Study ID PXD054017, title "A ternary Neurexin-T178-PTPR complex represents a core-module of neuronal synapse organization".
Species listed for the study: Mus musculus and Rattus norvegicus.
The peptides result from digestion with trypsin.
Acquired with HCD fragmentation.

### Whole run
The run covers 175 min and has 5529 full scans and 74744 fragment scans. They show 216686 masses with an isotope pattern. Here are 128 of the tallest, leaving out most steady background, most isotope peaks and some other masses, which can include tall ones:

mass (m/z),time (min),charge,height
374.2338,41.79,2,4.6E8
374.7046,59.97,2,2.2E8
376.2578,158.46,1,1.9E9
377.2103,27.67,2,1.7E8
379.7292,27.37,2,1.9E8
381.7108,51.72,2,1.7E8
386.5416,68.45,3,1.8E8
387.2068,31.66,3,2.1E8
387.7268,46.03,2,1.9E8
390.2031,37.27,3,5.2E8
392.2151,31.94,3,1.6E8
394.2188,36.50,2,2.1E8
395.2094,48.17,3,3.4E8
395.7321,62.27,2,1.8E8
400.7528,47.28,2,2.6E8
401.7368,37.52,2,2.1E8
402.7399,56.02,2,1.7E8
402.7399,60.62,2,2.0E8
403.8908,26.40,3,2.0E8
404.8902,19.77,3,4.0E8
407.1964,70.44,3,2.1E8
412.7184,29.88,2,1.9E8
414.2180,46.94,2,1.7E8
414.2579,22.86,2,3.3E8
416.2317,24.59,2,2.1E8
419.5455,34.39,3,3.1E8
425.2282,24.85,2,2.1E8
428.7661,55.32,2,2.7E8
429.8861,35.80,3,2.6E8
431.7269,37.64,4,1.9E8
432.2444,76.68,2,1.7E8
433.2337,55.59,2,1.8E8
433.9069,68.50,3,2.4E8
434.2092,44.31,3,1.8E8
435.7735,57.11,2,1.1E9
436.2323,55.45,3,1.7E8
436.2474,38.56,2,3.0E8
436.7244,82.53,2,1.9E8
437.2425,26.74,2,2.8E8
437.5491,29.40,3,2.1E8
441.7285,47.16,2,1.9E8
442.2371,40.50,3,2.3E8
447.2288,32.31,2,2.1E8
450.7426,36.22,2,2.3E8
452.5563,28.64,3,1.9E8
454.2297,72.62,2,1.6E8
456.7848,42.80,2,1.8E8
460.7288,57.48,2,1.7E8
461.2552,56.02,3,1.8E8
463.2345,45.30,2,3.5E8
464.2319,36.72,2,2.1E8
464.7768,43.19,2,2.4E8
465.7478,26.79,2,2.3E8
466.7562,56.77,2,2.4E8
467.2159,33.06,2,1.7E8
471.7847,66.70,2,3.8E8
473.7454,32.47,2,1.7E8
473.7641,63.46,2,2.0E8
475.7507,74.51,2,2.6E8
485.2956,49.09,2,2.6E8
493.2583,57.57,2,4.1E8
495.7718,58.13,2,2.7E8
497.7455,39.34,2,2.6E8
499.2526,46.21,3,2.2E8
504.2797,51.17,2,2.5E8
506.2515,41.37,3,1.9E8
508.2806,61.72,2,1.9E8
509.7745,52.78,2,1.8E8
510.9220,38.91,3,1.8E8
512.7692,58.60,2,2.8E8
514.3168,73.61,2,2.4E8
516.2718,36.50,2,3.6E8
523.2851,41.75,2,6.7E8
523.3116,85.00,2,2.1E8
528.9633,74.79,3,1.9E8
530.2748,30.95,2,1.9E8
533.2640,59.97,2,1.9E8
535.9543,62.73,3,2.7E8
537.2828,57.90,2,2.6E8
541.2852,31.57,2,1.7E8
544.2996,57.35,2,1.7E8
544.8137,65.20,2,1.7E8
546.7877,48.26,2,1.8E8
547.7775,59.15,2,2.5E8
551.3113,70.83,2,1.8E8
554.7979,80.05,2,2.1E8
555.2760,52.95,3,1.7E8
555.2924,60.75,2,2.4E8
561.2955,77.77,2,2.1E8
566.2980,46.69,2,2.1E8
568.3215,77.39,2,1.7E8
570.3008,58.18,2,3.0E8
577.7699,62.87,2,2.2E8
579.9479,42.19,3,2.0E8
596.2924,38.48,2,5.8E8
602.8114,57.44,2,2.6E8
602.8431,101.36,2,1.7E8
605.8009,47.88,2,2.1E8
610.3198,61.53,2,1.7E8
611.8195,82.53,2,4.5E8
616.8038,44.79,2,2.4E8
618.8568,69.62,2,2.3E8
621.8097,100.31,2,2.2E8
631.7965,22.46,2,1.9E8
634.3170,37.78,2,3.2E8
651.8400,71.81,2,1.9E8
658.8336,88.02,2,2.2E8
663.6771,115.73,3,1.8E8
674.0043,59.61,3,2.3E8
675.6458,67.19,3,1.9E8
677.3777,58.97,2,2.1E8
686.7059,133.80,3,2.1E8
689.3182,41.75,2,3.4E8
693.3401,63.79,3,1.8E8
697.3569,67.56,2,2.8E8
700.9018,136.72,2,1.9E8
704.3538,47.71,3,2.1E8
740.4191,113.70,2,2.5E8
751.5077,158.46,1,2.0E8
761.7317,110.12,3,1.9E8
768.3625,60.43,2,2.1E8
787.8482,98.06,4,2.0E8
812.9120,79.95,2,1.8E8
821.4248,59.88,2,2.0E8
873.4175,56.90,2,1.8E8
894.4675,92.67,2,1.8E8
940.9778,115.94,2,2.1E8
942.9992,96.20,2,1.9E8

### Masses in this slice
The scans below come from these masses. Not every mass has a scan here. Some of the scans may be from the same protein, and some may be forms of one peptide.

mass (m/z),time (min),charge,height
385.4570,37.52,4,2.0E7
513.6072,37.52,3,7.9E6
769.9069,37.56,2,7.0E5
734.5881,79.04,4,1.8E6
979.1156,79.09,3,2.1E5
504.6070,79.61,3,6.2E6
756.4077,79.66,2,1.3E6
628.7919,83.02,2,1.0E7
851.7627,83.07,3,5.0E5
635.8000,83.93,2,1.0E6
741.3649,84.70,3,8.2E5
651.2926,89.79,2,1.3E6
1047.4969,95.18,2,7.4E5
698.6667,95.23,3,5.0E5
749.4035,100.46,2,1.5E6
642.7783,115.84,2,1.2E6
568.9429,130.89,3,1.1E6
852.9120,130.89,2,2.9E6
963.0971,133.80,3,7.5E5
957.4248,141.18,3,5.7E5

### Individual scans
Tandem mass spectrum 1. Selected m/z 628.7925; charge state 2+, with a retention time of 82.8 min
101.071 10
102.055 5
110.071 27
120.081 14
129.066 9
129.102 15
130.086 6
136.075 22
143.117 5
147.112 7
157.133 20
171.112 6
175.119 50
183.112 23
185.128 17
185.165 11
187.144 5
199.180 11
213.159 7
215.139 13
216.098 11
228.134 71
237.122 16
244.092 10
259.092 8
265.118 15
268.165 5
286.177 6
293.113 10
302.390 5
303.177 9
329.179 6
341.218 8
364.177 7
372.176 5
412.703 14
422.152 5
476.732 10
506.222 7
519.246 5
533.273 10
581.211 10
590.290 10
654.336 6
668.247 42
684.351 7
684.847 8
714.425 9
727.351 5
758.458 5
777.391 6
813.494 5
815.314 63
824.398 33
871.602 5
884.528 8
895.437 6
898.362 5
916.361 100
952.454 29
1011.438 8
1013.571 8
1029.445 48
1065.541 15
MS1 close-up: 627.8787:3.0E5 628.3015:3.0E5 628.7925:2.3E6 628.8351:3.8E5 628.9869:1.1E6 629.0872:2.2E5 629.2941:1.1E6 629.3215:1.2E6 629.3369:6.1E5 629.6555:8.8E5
Matches:
- GAVLTFSC(+57.02)MDR [0.99]
Protein: Syntaxin-binding protein 5-like (Stxbp5l, Q5DQR4)
Explained peaks: 916.361 (y7), 228.134 (b3), 815.314 (y6), 175.119 (y1), 1029.445 (y8), 668.247 (y5), 120.081 (imm. F), 215.139 (int(LT)), 185.165 (int(VL-CO)), 101.071 (a2), 581.211 (y4), 129.066 (b2), 1011.438 (y8-H2O), 341.218 (b4), 506.222 (y8-H2O++), 213.159 (int(VL)), 171.112 (int(AV)), 187.144 (int(LT-CO)), 143.117 (int(AV-CO))
Probably mixed in: LATYEEILGAPHASEQR/3 at m/z 628.99, with 185.128 (b2), 286.177 (b3), 303.177 (y2), 519.246 (y4), 590.290 (y5), 727.351 (y6), 824.398 (y7), 895.437 (y8), 952.454 (y9), 1065.541 (y10)

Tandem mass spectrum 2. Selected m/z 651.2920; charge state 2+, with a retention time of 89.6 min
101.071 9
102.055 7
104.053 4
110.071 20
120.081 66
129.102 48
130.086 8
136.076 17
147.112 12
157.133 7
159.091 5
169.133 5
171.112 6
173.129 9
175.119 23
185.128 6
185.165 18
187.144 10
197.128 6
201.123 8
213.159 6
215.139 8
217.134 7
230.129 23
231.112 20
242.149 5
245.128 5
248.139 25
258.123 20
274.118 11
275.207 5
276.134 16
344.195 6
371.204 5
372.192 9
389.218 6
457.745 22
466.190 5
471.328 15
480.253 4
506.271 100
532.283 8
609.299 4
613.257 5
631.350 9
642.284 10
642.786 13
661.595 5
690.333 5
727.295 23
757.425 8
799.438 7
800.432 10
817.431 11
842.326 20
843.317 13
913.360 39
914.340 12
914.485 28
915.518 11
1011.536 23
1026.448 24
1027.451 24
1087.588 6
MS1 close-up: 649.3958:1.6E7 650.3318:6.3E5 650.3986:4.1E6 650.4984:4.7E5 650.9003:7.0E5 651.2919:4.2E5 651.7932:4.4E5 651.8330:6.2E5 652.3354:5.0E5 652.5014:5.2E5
Matches:
- QFIADNFC(+57.02)MR [0.99]
Protein: Syntaxin-binding protein 5-like (Stxbp5l, Q5DQR4)
Explained peaks: 120.081 (imm. F), 913.360 (y7), 248.139 (a2), 1027.451 (y8 M+1), 1026.448 (y8), 175.119 (y1), 727.295 (y5), 842.326 (y6), 258.123 (b2-H2O), 276.134 (b2), 642.786 (parent-H2O++ M+1), 843.317 (y6 M+1), 642.284 (parent-H2O++), 101.071 (a1), 372.192 (b3-NH3), 389.218 (b3), 466.190 (y3), 371.204 (b3-H2O), 613.257 (y4), 104.053 (imm. M)

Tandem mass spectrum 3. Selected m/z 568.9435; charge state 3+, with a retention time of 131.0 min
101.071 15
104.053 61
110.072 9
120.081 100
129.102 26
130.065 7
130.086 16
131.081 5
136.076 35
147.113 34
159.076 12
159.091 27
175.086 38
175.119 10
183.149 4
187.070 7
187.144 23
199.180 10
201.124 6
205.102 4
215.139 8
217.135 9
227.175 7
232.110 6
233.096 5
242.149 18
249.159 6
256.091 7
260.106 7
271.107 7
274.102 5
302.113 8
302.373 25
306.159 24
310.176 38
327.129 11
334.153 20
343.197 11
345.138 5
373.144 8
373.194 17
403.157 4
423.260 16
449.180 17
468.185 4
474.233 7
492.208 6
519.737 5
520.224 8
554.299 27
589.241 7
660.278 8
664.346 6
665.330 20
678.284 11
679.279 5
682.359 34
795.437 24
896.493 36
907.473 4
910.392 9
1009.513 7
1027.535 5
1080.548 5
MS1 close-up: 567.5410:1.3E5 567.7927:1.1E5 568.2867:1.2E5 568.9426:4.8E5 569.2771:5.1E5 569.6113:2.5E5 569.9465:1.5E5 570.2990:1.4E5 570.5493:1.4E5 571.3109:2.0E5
Matches:
- FWDASAMTLQMLYK [0.99]
Protein: Syntaxin-binding protein 5-like (Stxbp5l, Q5DQR4)
Explained peaks: 120.081 (imm. F), 104.053 (imm. M), 310.176 (y2), 896.493 (y7), 136.076 (imm. Y), 682.359 (y5), 147.113 (y1), 554.299 (y4), 159.091 (imm. W), 129.102 (y1-H2O), 795.437 (y6), 306.159 (a2), 187.144 (int(TL-CO)), 334.153 (b2), 665.330 (y5-NH3), 242.149 (int(LQ)), 373.194 (int(LQM)), 449.180 (b3), 423.260 (y3), 130.086 (y1-NH3), 101.071 (imm. Q), 159.076 (int(AS)), 678.284 (b6), 343.197 (int(TLQ)), 910.392 (b8), 660.278 (b6-H2O), 302.113 (int(WD)), 520.224 (b4), 215.139 (int(TL)), 187.070 (int(DA)), 260.106 (int(QM)), 256.091 (int(DAS-H2O)), 589.241 (b5-H2O), 1009.513 (y8-H2O), 474.233 (int(MTLQ)), 232.110 (int(QM-CO)), 1027.535 (y8), 1080.548 (y9-H2O), 345.138 (int(DASA)), 233.096 (int(MT)), 274.102 (int(DAS)), 131.081 (int(AS-CO)), 679.279 (b6 M+1), 205.102 (int(MT-CO))

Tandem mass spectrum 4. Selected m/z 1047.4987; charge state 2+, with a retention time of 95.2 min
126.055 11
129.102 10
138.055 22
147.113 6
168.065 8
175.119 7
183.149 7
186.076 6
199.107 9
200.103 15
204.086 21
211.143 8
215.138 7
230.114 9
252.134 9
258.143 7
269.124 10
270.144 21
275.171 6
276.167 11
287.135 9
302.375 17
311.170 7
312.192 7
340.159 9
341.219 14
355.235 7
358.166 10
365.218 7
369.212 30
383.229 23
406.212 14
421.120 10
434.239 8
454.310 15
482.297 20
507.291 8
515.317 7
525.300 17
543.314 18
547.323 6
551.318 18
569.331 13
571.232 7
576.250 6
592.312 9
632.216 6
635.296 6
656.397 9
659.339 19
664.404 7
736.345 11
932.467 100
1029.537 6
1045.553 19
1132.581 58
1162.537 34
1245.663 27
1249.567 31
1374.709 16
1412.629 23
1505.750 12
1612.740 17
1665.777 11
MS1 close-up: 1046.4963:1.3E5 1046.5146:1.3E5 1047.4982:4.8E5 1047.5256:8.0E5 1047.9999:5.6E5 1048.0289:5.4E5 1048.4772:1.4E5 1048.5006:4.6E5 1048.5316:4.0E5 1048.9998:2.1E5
Matches:
- AQSAAC(+57.02)MEISLPVTTEETR [0.99]
Protein: Syntaxin-binding protein 5-like (Stxbp5l, Q5DQR4)
Explained peaks: 932.467 (y8), 1132.581 (y10), 1162.537 (b11), 1245.663 (y11), 1045.553 (y9), 1374.709 (y12), 200.103 (b2), 1505.750 (y13), 736.345 (y6), 1665.777 (y14), 276.167 (y2), 421.120 (int(C(+57.02)ME)), 269.124 (b3-H2O), 358.166 (b4), 340.159 (b4-H2O), 287.135 (b3), 230.114 (int(SAA)), 175.119 (y1), 571.232 (b6-H2O), 635.296 (y5)
Probably mixed in: LPTAVSLYSPTDEQSVMQK/2 at m/z 1047.53, with 147.113 (y1), 211.143 (b2), 275.171 (y2), 312.192 (b3), 383.229 (b4), 406.212 (y3), 482.297 (b5), 569.331 (b6), 592.312 (y5), 1249.567 (y11), 1412.629 (y12), 1612.740 (y14)

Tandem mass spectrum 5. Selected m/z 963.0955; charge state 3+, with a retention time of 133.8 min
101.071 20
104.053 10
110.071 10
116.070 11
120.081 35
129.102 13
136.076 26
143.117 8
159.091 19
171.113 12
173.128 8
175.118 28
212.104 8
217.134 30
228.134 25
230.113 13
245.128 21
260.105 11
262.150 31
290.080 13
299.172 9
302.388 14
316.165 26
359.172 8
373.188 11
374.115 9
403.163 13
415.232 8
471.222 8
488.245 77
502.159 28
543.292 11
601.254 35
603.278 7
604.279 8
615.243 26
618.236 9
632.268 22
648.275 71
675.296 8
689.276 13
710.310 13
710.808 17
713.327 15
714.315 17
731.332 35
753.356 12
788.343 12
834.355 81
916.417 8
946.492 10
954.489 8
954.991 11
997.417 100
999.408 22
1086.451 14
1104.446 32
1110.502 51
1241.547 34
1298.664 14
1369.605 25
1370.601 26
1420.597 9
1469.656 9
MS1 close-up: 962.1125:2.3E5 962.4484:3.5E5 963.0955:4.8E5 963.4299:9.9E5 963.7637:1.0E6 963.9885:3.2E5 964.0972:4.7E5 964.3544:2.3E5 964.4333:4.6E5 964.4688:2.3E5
Matches:
- QTC(+57.02)ELVEEDPFAVQMIYWC(+57.02)PESR [0.50]
- QTC(+57.02)EIVEEDPFAVQMIYWC(+57.02)PESR [0.50]
Mass alone cannot separate the I and L versions.
Protein: Syntaxin-binding protein 5-like (Stxbp5l, Q5DQR4)
Explained peaks, assuming the first: 997.417 (y7), 834.355 (y6), 488.245 (y4), 648.275 (y5), 1110.502 (y8), 731.332 (b6), 120.081 (imm. F), 1241.547 (y9), 1104.446 (b9), 262.150 (y2), 217.134 (int(PF-CO)), 175.118 (y1), 502.159 (b4-NH3), 1370.601 (y10 M+1), 615.243 (b5-NH3), 136.076 (imm. Y), 316.165 (int(PFA)), 228.134 (int(VQ)), 1369.605 (y10), 632.268 (b5), 245.128 (int(PF)), 101.071 (a1), 159.091 (imm. W), 714.315 (b6-NH3), 713.327 (b6-H2O), 230.113 (b2), 403.163 (int(C(+57.02)EL)), 290.080 (int(C(+57.02)E)), 171.113 (int(AV)), 543.292 (int(PFAVQ)), 260.105 (int(QM)), 373.188 (y3-H2O), 104.053 (imm. M), 299.172 (int(AVQ)), 374.115 (int(EED)), 143.117 (int(AV-CO)), 359.172 (int(VQM)), 212.104 (b2-H2O), 471.222 (y4-NH3), 604.279 (a5), 415.232 (int(PFAV))

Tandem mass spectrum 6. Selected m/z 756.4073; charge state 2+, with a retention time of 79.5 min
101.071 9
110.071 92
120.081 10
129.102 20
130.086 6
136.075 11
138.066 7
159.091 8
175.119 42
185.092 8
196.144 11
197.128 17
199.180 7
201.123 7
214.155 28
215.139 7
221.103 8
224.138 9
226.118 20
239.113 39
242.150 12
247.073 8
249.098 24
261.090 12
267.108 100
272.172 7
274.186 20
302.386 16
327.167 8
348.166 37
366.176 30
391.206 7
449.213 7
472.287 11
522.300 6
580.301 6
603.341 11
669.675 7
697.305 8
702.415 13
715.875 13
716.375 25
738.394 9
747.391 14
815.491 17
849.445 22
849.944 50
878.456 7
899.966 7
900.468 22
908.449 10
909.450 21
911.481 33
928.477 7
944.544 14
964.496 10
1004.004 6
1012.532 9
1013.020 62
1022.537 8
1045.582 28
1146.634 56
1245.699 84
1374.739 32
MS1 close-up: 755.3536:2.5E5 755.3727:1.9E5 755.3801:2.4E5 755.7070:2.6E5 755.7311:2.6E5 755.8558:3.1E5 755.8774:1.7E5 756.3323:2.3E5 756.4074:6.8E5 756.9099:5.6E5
Matches:
- HEVTTEIVSLEVR [0.99]
Protein: Syntaxin-binding protein 5-like (Stxbp5l, Q5DQR4)
Explained peaks: 267.108 (b2), 110.071 (imm. H), 1245.699 (y11), 1146.634 (y10), 175.119 (y1), 239.113 (a2), 348.166 (b3-H2O), 1374.739 (y12), 366.176 (b3), 1045.582 (y9), 249.098 (b2-H2O), 909.450 (b8), 274.186 (y2), 815.491 (y7), 747.391 (parent-H2O++), 944.544 (y8), 702.415 (y6), 603.341 (y5), 697.305 (b6), 201.123 (int(VT)), 449.213 (b4-H2O)

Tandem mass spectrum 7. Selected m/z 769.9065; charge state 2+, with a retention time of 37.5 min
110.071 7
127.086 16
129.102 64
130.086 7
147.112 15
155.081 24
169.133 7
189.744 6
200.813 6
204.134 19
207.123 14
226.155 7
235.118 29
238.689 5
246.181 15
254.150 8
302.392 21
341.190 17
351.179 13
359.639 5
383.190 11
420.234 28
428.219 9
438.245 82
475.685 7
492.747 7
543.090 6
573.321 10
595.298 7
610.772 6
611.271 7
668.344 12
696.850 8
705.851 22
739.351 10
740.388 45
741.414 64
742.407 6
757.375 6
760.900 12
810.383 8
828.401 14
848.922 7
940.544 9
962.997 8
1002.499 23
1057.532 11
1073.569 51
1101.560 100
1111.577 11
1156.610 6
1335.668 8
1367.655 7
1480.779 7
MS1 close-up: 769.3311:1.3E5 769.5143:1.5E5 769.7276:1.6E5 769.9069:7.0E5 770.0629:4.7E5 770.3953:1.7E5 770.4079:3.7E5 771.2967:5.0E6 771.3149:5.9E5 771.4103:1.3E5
Matches:
- SPSRPFQTTVPHGK [0.90]
Protein: Syntaxin-binding protein 5-like (Stxbp5l, Q5DQR4)
Explained peaks: 1101.560 (b10), 438.245 (y4), 129.102 (y1-H2O), 1073.569 (a10), 420.234 (y4-H2O), 1002.499 (b9), 204.134 (y2), 341.190 (y3), 147.112 (y1), 668.344 (b12++), 760.900 (parent-H2O++), 1111.577 (y10), 428.219 (b4), 1335.668 (b12), 696.850 (b13++), 492.747 (b9-H2O++), 130.086 (y1-NH3), 110.071 (imm. H)
Probably mixed in: GPVETKSEPPESEAKPAPTEVK/3 at m/z 769.73, with 155.081 (b2), 246.181 (y2), 254.150 (b3), 383.190 (b4), 573.321 (y5), 741.414 (y7), 828.401 (b8), 940.544 (y9), 1156.610 (y11)

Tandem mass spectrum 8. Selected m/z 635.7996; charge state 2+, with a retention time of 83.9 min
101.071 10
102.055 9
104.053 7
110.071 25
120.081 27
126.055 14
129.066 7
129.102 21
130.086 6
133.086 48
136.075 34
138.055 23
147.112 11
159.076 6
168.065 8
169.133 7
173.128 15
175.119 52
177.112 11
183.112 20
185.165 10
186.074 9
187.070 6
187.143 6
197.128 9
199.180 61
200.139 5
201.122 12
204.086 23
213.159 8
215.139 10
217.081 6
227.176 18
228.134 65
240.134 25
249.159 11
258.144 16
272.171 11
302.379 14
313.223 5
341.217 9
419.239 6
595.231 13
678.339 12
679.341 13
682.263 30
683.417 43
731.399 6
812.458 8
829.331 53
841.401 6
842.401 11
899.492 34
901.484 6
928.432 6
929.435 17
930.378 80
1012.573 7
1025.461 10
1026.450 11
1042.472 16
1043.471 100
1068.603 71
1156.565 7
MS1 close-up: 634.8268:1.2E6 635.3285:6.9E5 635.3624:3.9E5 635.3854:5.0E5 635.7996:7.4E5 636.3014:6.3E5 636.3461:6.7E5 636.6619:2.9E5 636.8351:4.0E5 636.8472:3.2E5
Compared with scan 1, the neutral mass is about 14.01 Da heavier. Recurring here: that scan's b2, b3, b4 and y1. Moved by the same mass: that scan's y4 to 595.231, y5 to 682.263, y6 to 829.331, y7 to 930.378, y8 to 1043.471.
Matches:
- GAVLTFSC(+71.04)MDR [0.70]
Protein: Syntaxin-binding protein 5-like (Stxbp5l, Q5DQR4), if the peptide is right
Explained peaks: 1043.471 (y8), 930.378 (y7), 228.134 (b3), 829.331 (y6), 175.119 (y1), 682.263 (y5), 120.081 (imm. F), 595.231 (y4), 101.071 (a2), 341.217 (b4), 129.066 (b2), 104.053 (imm. M), 313.223 (a4), 200.139 (a3)

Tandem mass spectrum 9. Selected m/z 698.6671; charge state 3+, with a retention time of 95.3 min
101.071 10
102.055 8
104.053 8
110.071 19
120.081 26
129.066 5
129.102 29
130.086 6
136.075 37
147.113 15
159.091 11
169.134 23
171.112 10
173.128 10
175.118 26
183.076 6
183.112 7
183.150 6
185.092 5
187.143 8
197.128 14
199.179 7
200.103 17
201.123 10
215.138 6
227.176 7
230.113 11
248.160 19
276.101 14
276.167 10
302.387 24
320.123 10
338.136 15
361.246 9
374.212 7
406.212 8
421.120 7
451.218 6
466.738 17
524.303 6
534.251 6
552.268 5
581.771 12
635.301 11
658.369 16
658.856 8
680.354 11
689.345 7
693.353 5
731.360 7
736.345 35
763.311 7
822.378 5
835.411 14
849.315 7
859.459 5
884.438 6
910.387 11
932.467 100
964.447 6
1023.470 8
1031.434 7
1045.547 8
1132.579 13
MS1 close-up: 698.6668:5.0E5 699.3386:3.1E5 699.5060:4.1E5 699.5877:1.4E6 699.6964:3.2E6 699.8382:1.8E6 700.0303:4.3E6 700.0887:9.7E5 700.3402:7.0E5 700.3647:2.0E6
Same neutral mass as scan 4, at another charge and at about the same time. Recurring here: that scan's b2, y1, y2, y5, y6, y8, y9 and y10.
Matches:
- AQSAAC(+57.02)MEISLPVTTEETR [0.99]
Protein: Syntaxin-binding protein 5-like (Stxbp5l, Q5DQR4)
Explained peaks: 932.467 (y8), 736.345 (y6), 175.118 (y1), 466.738 (y8++), 200.103 (b2), 835.411 (y7), 1132.579 (y10), 635.301 (y5), 230.113 (int(SAA)), 276.167 (y2), 101.071 (imm. Q), 104.053 (imm. M), 102.055 (imm. E), 1045.547 (y9), 1031.434 (b10-H2O), 849.315 (b8), 421.120 (int(C(+57.02)ME)), 534.251 (y4), 183.076 (b2-NH3)

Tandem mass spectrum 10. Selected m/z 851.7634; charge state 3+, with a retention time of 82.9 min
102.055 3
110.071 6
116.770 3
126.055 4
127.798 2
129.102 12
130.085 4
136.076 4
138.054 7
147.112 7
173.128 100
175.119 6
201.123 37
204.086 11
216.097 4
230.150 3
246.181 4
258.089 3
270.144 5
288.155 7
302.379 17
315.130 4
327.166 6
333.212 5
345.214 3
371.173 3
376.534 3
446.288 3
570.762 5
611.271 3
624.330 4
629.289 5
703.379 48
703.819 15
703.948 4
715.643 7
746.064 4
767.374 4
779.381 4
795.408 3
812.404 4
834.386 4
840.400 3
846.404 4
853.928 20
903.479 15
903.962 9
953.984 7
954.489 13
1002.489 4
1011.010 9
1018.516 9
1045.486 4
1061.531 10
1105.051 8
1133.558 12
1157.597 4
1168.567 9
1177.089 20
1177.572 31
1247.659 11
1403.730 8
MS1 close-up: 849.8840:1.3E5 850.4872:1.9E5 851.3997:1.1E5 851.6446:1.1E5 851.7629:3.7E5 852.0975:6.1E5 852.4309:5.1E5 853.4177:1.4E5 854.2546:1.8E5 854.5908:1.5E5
Matches:
- SLSGSTNTVSSEGVTKDSIPC(+57.02)LSVK [0.99]
Protein: Syntaxin-binding protein 5-like (Stxbp5l, Q5DQR4)
Explained peaks: 173.128 (a2), 703.379 (y6), 201.123 (b2), 1177.572 (y23++ M+1), 1177.089 (y23++), 853.928 (y16++), 903.479 (y8), 954.489 (y18++ M+1), 1133.558 (y22++), 129.102 (y1-H2O), 1247.659 (y11), 1061.531 (y20++), 1018.516 (y9), 1168.567 (y23-NH3++), 1011.010 (y19++), 1105.051 (y21++), 1403.730 (y13), 147.112 (y1), 288.155 (b3), 953.984 (y18++), 327.166 (b4-H2O), 629.289 (b7-H2O), 333.212 (y3), 270.144 (b3-H2O), 130.085 (y1-NH3), 216.097 (int(TN)), 1002.489 (y19-NH3++), 1045.486 (b21-H2O++), 246.181 (y2), 624.330 (y11++), 102.055 (imm. E), 258.089 (int(PC(+57.02))), 446.288 (y4), 371.173 (int(IPC(+57.02))), 230.150 (int(TK))

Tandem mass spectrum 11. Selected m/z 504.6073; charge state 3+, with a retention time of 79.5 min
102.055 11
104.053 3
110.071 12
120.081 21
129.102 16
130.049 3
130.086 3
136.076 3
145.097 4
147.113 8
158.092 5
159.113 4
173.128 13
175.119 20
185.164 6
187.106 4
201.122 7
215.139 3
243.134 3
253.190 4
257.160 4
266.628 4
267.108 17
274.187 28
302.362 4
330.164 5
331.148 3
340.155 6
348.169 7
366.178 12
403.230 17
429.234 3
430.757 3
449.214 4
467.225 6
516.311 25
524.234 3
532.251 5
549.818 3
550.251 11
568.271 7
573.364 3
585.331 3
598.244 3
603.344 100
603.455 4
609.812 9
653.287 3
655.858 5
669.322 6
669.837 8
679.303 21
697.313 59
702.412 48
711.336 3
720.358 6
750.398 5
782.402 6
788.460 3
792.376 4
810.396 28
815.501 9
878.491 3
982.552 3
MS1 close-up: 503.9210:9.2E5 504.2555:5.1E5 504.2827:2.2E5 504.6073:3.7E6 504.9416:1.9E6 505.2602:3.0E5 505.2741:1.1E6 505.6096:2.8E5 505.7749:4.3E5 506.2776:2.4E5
The same neutral mass as scan 6, in a different charge state and at about the same time. The peaks in common include that scan's b2, b3, b6, y1, y2, y5, y6 and y7.
Matches:
- HEVTTEIVSLEVR [0.99]
Protein: Syntaxin-binding protein 5-like (Stxbp5l, Q5DQR4)
Explained peaks: 603.344 (y5), 697.313 (b6), 702.412 (y6), 810.396 (b7), 274.187 (y2), 516.311 (y4), 679.303 (b6-H2O), 175.119 (y1), 403.230 (y3), 267.108 (b2), 173.128 (int(VT-CO)), 366.178 (b3), 110.071 (imm. H), 102.055 (imm. E), 815.501 (y7), 568.271 (b5), 348.169 (b3-H2O), 201.122 (int(VT)), 669.322 (a6), 467.225 (b4), 782.402 (a7), 340.155 (b6-H2O++), 330.164 (int(EVT)), 158.092 (y1-NH3), 449.214 (b4-H2O), 187.106 (int(VS)), 159.113 (int(VS-CO)), 257.160 (y2-NH3), 243.134 (int(EI)), 215.139 (int(EI-CO)), 585.331 (y5-H2O), 429.234 (int(EIVS))

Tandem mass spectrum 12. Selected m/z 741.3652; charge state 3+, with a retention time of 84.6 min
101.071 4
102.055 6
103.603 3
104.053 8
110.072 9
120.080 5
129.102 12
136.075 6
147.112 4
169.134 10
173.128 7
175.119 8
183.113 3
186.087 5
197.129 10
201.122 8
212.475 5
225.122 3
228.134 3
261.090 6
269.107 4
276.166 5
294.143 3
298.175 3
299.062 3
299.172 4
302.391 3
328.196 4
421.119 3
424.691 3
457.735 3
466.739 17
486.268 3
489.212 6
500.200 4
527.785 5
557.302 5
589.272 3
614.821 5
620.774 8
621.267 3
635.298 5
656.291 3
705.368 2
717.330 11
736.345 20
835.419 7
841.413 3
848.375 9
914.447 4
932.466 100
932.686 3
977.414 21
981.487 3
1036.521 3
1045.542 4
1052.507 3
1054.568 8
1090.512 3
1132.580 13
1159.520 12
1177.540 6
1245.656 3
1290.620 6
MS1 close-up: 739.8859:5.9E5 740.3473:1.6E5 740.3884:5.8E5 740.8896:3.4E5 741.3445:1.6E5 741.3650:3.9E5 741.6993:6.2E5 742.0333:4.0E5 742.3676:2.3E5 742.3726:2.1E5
Relative to scan 4, the neutral mass is about 128.09 Da heavier. Recurring here: that scan's y1, y2, y5, y6, y8, y9, y10 and y11. Shifted by that mass: scan 4's b2 to 328.196 (b3 here), b4 to 486.268 (b5 here), b11 to 1290.620 (b12 here).
Matches:
- KAQSAAC(+57.02)MEISLPVTTEETR [0.99]
Protein: Syntaxin-binding protein 5-like (Stxbp5l, Q5DQR4)
Explained peaks: 932.466 (y8), 977.414 (b9), 736.345 (y6), 466.739 (y8++), 1132.580 (y10), 1159.520 (b11-H2O), 717.330 (b7), 169.134 (int(PV-CO)), 197.129 (int(PV)), 848.375 (b8), 201.122 (int(IS)), 104.053 (imm. M), 175.119 (y1), 835.419 (y7), 173.128 (int(IS-CO)), 102.055 (imm. E), 1177.540 (b11), 261.090 (int(ME)), 489.212 (b9++), 1290.620 (b12), 276.166 (y2), 635.298 (y5), 614.821 (y11-NH3++), 557.302 (b6), 1045.542 (y9), 328.196 (b3), 101.071 (imm. Q), 914.447 (y8-H2O), 1245.656 (y11), 421.119 (int(C(+57.02)ME)), 486.268 (b5), 298.175 (int(SLP)), 424.691 (b8++), 589.272 (b11++), 183.113 (b2-NH3), 1090.512 (b10), 457.735 (y8-H2O++)

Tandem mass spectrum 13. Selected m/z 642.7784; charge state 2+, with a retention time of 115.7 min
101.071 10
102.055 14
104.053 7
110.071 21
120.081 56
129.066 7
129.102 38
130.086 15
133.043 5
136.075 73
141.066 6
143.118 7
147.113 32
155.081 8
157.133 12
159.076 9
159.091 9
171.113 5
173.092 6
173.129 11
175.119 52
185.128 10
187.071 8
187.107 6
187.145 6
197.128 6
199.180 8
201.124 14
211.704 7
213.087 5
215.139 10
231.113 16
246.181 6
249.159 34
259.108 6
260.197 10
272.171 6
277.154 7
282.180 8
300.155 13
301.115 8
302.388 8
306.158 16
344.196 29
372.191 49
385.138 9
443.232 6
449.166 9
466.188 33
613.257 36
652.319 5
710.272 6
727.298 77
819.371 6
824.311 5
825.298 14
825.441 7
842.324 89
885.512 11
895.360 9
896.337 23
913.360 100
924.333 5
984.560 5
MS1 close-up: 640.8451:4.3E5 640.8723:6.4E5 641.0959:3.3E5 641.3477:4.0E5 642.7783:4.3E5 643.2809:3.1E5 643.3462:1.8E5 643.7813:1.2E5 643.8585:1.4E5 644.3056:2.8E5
Against scan 2, the neutral mass is about 17.03 Da lighter. Shared peaks include scan 2's y1, y3, y4, y5, y6 and y7. Moved by the same mass: that scan's b2 to 259.108, b3 to 372.191.
Matches:
- (-17.03)-QFIADNFC(+57.02)MR [0.99]
Protein: Syntaxin-binding protein 5-like (Stxbp5l, Q5DQR4)
Explained peaks: 913.360 (y7), 842.324 (y6), 727.298 (y5), 120.081 (imm. F), 175.119 (y1), 372.191 (b3), 613.257 (y4), 466.188 (y3), 344.196 (a3), 896.337 (y7-NH3), 306.158 (y2), 231.113 (a2), 825.298 (y6-NH3), 300.155 (int(IAD)), 157.133 (int(IA-CO)), 101.071 (imm. Q), 185.128 (int(IA)), 895.360 (y7-H2O), 159.076 (int(AD-CO)), 449.166 (y3-NH3), 301.115 (int(ADN)), 187.071 (int(AD)), 104.053 (imm. M), 819.371 (b7), 259.108 (b2), 443.232 (b4), 710.272 (y5-NH3), 133.043 (imm. C(cam)), 824.311 (y6-H2O)

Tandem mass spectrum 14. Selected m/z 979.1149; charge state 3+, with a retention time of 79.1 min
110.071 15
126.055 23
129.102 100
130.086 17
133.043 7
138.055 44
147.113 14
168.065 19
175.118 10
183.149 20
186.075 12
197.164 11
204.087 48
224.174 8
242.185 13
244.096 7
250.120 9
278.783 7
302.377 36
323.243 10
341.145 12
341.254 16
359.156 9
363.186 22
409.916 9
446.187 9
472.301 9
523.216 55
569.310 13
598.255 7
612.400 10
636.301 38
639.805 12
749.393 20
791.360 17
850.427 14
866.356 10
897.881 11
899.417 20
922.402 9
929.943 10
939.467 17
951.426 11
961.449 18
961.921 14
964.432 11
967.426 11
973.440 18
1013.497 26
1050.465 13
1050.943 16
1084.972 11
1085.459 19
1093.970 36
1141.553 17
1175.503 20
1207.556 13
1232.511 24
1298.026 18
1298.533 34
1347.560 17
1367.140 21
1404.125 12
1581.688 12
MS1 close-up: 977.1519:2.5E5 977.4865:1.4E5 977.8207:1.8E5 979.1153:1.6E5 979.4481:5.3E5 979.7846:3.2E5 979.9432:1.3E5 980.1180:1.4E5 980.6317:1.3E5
Matches:
- KLVMNYSSSSQEMGDHQYTIIC(+57.02)SEK [0.99]
Protein: Syntaxin-binding protein 5-like (Stxbp5l, Q5DQR4)
Explained peaks: 129.102 (y1-H2O), 523.216 (y4), 636.301 (y5), 1093.970 (b19++), 1298.533 (y22++ M+1), 1013.497 (y8), 1232.511 (y21++), 363.186 (y3), 1175.503 (y20++), 749.393 (b6), 1085.459 (b19-NH3++), 1298.026 (y22++), 973.440 (parent-NH3+++), 130.086 (y1-NH3), 1347.560 (y23++), 791.360 (y13++), 1141.553 (y9), 341.254 (b3), 110.071 (imm. H), 961.921 (b17++), 147.113 (y1), 850.427 (y7), 242.185 (b2), 569.310 (b5-NH3), 1050.465 (y18++), 1207.556 (b11-H2O), 1581.688 (y13), 639.805 (y10++), 1404.125 (y24++), 897.881 (b16++), 1084.972 (b19-H2O++), 323.243 (b3-H2O), 472.301 (b4), 224.174 (b2-H2O), 133.043 (imm. C(cam))

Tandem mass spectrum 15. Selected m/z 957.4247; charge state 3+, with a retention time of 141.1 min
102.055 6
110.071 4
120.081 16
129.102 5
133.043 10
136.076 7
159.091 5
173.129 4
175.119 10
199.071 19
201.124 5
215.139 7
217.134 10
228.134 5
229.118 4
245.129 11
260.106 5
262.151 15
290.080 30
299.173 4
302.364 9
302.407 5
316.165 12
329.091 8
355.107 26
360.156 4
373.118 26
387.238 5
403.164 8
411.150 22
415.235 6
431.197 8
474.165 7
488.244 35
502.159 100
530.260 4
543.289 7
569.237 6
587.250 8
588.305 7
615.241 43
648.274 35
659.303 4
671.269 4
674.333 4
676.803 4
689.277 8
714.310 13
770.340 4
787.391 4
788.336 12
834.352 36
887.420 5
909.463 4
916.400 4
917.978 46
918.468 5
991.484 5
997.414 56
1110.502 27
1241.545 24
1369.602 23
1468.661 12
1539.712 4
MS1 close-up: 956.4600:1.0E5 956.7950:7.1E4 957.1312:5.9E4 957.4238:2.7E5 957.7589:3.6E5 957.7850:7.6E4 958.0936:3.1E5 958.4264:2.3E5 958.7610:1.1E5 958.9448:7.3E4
Matches:
- (-17.03)-QTC(+57.02)ELVEEDPFAVQMIYWC(+57.02)PESR [0.50]
- (-17.03)-QTC(+57.02)EIVEEDPFAVQMIYWC(+57.02)PESR [0.50]
Mass alone cannot separate the I and L versions.
Protein: Syntaxin-binding protein 5-like (Stxbp5l, Q5DQR4)
Explained peaks, assuming the first: 502.159 (b4), 997.414 (y7), 615.241 (b5), 834.352 (y6), 488.244 (y4), 648.274 (y5), 290.080 (int(C(+57.02)E)), 1110.502 (y8), 355.107 (b3-H2O), 373.118 (b3), 1241.545 (y9), 1369.602 (y10), 120.081 (imm. F), 262.151 (y2), 714.310 (b6), 1468.661 (y11), 316.165 (int(PFA)), 245.129 (int(PF)), 175.119 (y1), 217.134 (int(PF-CO)), 133.043 (imm. C(cam)), 431.197 (int(DPFA)), 403.164 (int(C(+57.02)EL)), 587.250 (a5), 474.165 (a4), 543.289 (int(PFAVQ)), 136.076 (imm. Y), 102.055 (imm. E), 415.235 (int(PFAV)), 159.091 (imm. W), 228.134 (int(VQ)), 201.124 (int(VE-CO)), 260.106 (int(QM)), 229.118 (int(VE)), 674.333 (int(PFAVQM)), 1539.712 (y12), 360.156 (int(DPF)), 299.173 (int(AVQ))

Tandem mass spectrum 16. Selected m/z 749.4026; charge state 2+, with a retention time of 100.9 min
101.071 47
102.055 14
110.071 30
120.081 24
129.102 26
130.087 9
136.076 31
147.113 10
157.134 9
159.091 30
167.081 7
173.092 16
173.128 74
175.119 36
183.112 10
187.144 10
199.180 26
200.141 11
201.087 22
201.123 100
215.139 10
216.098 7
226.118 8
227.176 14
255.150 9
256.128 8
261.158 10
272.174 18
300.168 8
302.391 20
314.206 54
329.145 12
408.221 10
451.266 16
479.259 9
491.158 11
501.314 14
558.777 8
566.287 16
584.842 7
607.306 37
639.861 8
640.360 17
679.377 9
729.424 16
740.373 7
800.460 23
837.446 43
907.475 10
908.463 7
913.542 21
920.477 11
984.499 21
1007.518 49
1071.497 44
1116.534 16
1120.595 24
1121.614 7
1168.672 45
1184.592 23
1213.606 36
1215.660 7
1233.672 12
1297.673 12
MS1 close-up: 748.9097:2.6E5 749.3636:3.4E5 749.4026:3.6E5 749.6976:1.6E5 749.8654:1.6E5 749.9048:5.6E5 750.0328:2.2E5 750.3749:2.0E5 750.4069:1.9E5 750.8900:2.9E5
Matches:
- TVLLSM(+15.99)GTIDLYR [0.99]
Protein: Syntaxin-binding protein 5-like (Stxbp5l, Q5DQR4)
Explained peaks: 201.123 (b2), 173.128 (a2), 314.206 (b3), 1007.518 (y9-CH4SO), 837.446 (y7), 175.119 (y1), 136.076 (imm. Y), 1120.595 (y10-CH4SO), 1184.592 (y10), 566.287 (y4), 451.266 (y3), 1233.672 (y11-CH4SO), 1297.673 (y11), 920.477 (y8-CH4SO), 183.112 (b2-H2O), 679.377 (y5), 1121.614 (y10-CH4SO M+1)

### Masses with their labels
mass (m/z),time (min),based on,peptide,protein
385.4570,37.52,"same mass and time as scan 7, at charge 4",SPSRPFQTTVPHGK,Stxbp5l
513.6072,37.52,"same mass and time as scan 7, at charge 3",SPSRPFQTTVPHGK,Stxbp5l
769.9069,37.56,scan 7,SPSRPFQTTVPHGK,Stxbp5l
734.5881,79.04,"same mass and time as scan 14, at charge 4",KLVMNYSSSSQEMGDHQYTIIC(+57.02)SEK,Stxbp5l
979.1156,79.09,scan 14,KLVMNYSSSSQEMGDHQYTIIC(+57.02)SEK,Stxbp5l
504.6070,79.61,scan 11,HEVTTEIVSLEVR,Stxbp5l
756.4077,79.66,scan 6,HEVTTEIVSLEVR,Stxbp5l
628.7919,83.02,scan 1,GAVLTFSC(+57.02)MDR,Stxbp5l
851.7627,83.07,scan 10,SLSGSTNTVSSEGVTKDSIPC(+57.02)LSVK,Stxbp5l
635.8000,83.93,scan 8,GAVLTFSC(+71.04)MDR (uncertain),"Stxbp5l, if the peptide is right"
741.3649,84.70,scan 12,KAQSAAC(+57.02)MEISLPVTTEETR,Stxbp5l
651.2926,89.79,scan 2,QFIADNFC(+57.02)MR,Stxbp5l
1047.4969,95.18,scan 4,AQSAAC(+57.02)MEISLPVTTEETR,Stxbp5l
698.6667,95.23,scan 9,AQSAAC(+57.02)MEISLPVTTEETR,Stxbp5l
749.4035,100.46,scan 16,TVLLSM(+15.99)GTIDLYR,Stxbp5l
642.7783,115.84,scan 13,(-17.03)-QFIADNFC(+57.02)MR,Stxbp5l
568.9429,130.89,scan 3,FWDASAMTLQMLYK,Stxbp5l
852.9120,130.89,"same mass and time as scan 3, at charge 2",FWDASAMTLQMLYK,Stxbp5l
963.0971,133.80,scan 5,QTC(+57.02)ELVEEDPFAVQMIYWC(+57.02)PESR (I or L uncertain),Stxbp5l
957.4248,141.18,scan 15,(-17.03)-QTC(+57.02)ELVEEDPFAVQMIYWC(+57.02)PESR (I or L uncertain),Stxbp5l

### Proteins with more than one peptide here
- Scans 1, 2, 3, 4, 5, 6, 7, 9, 10, 11, 12, 13, 14, 15 and 16: 11 peptides of Syntaxin-binding protein 5-like (Stxbp5l, Q5DQR4). These scans cover residues 280-293, 474-487, 504-526, 545-557, 588-612, 670-682, 699-708, 789-808, 893-903 and 931-955 of its 1185 residues. Scan 8 may belong here too.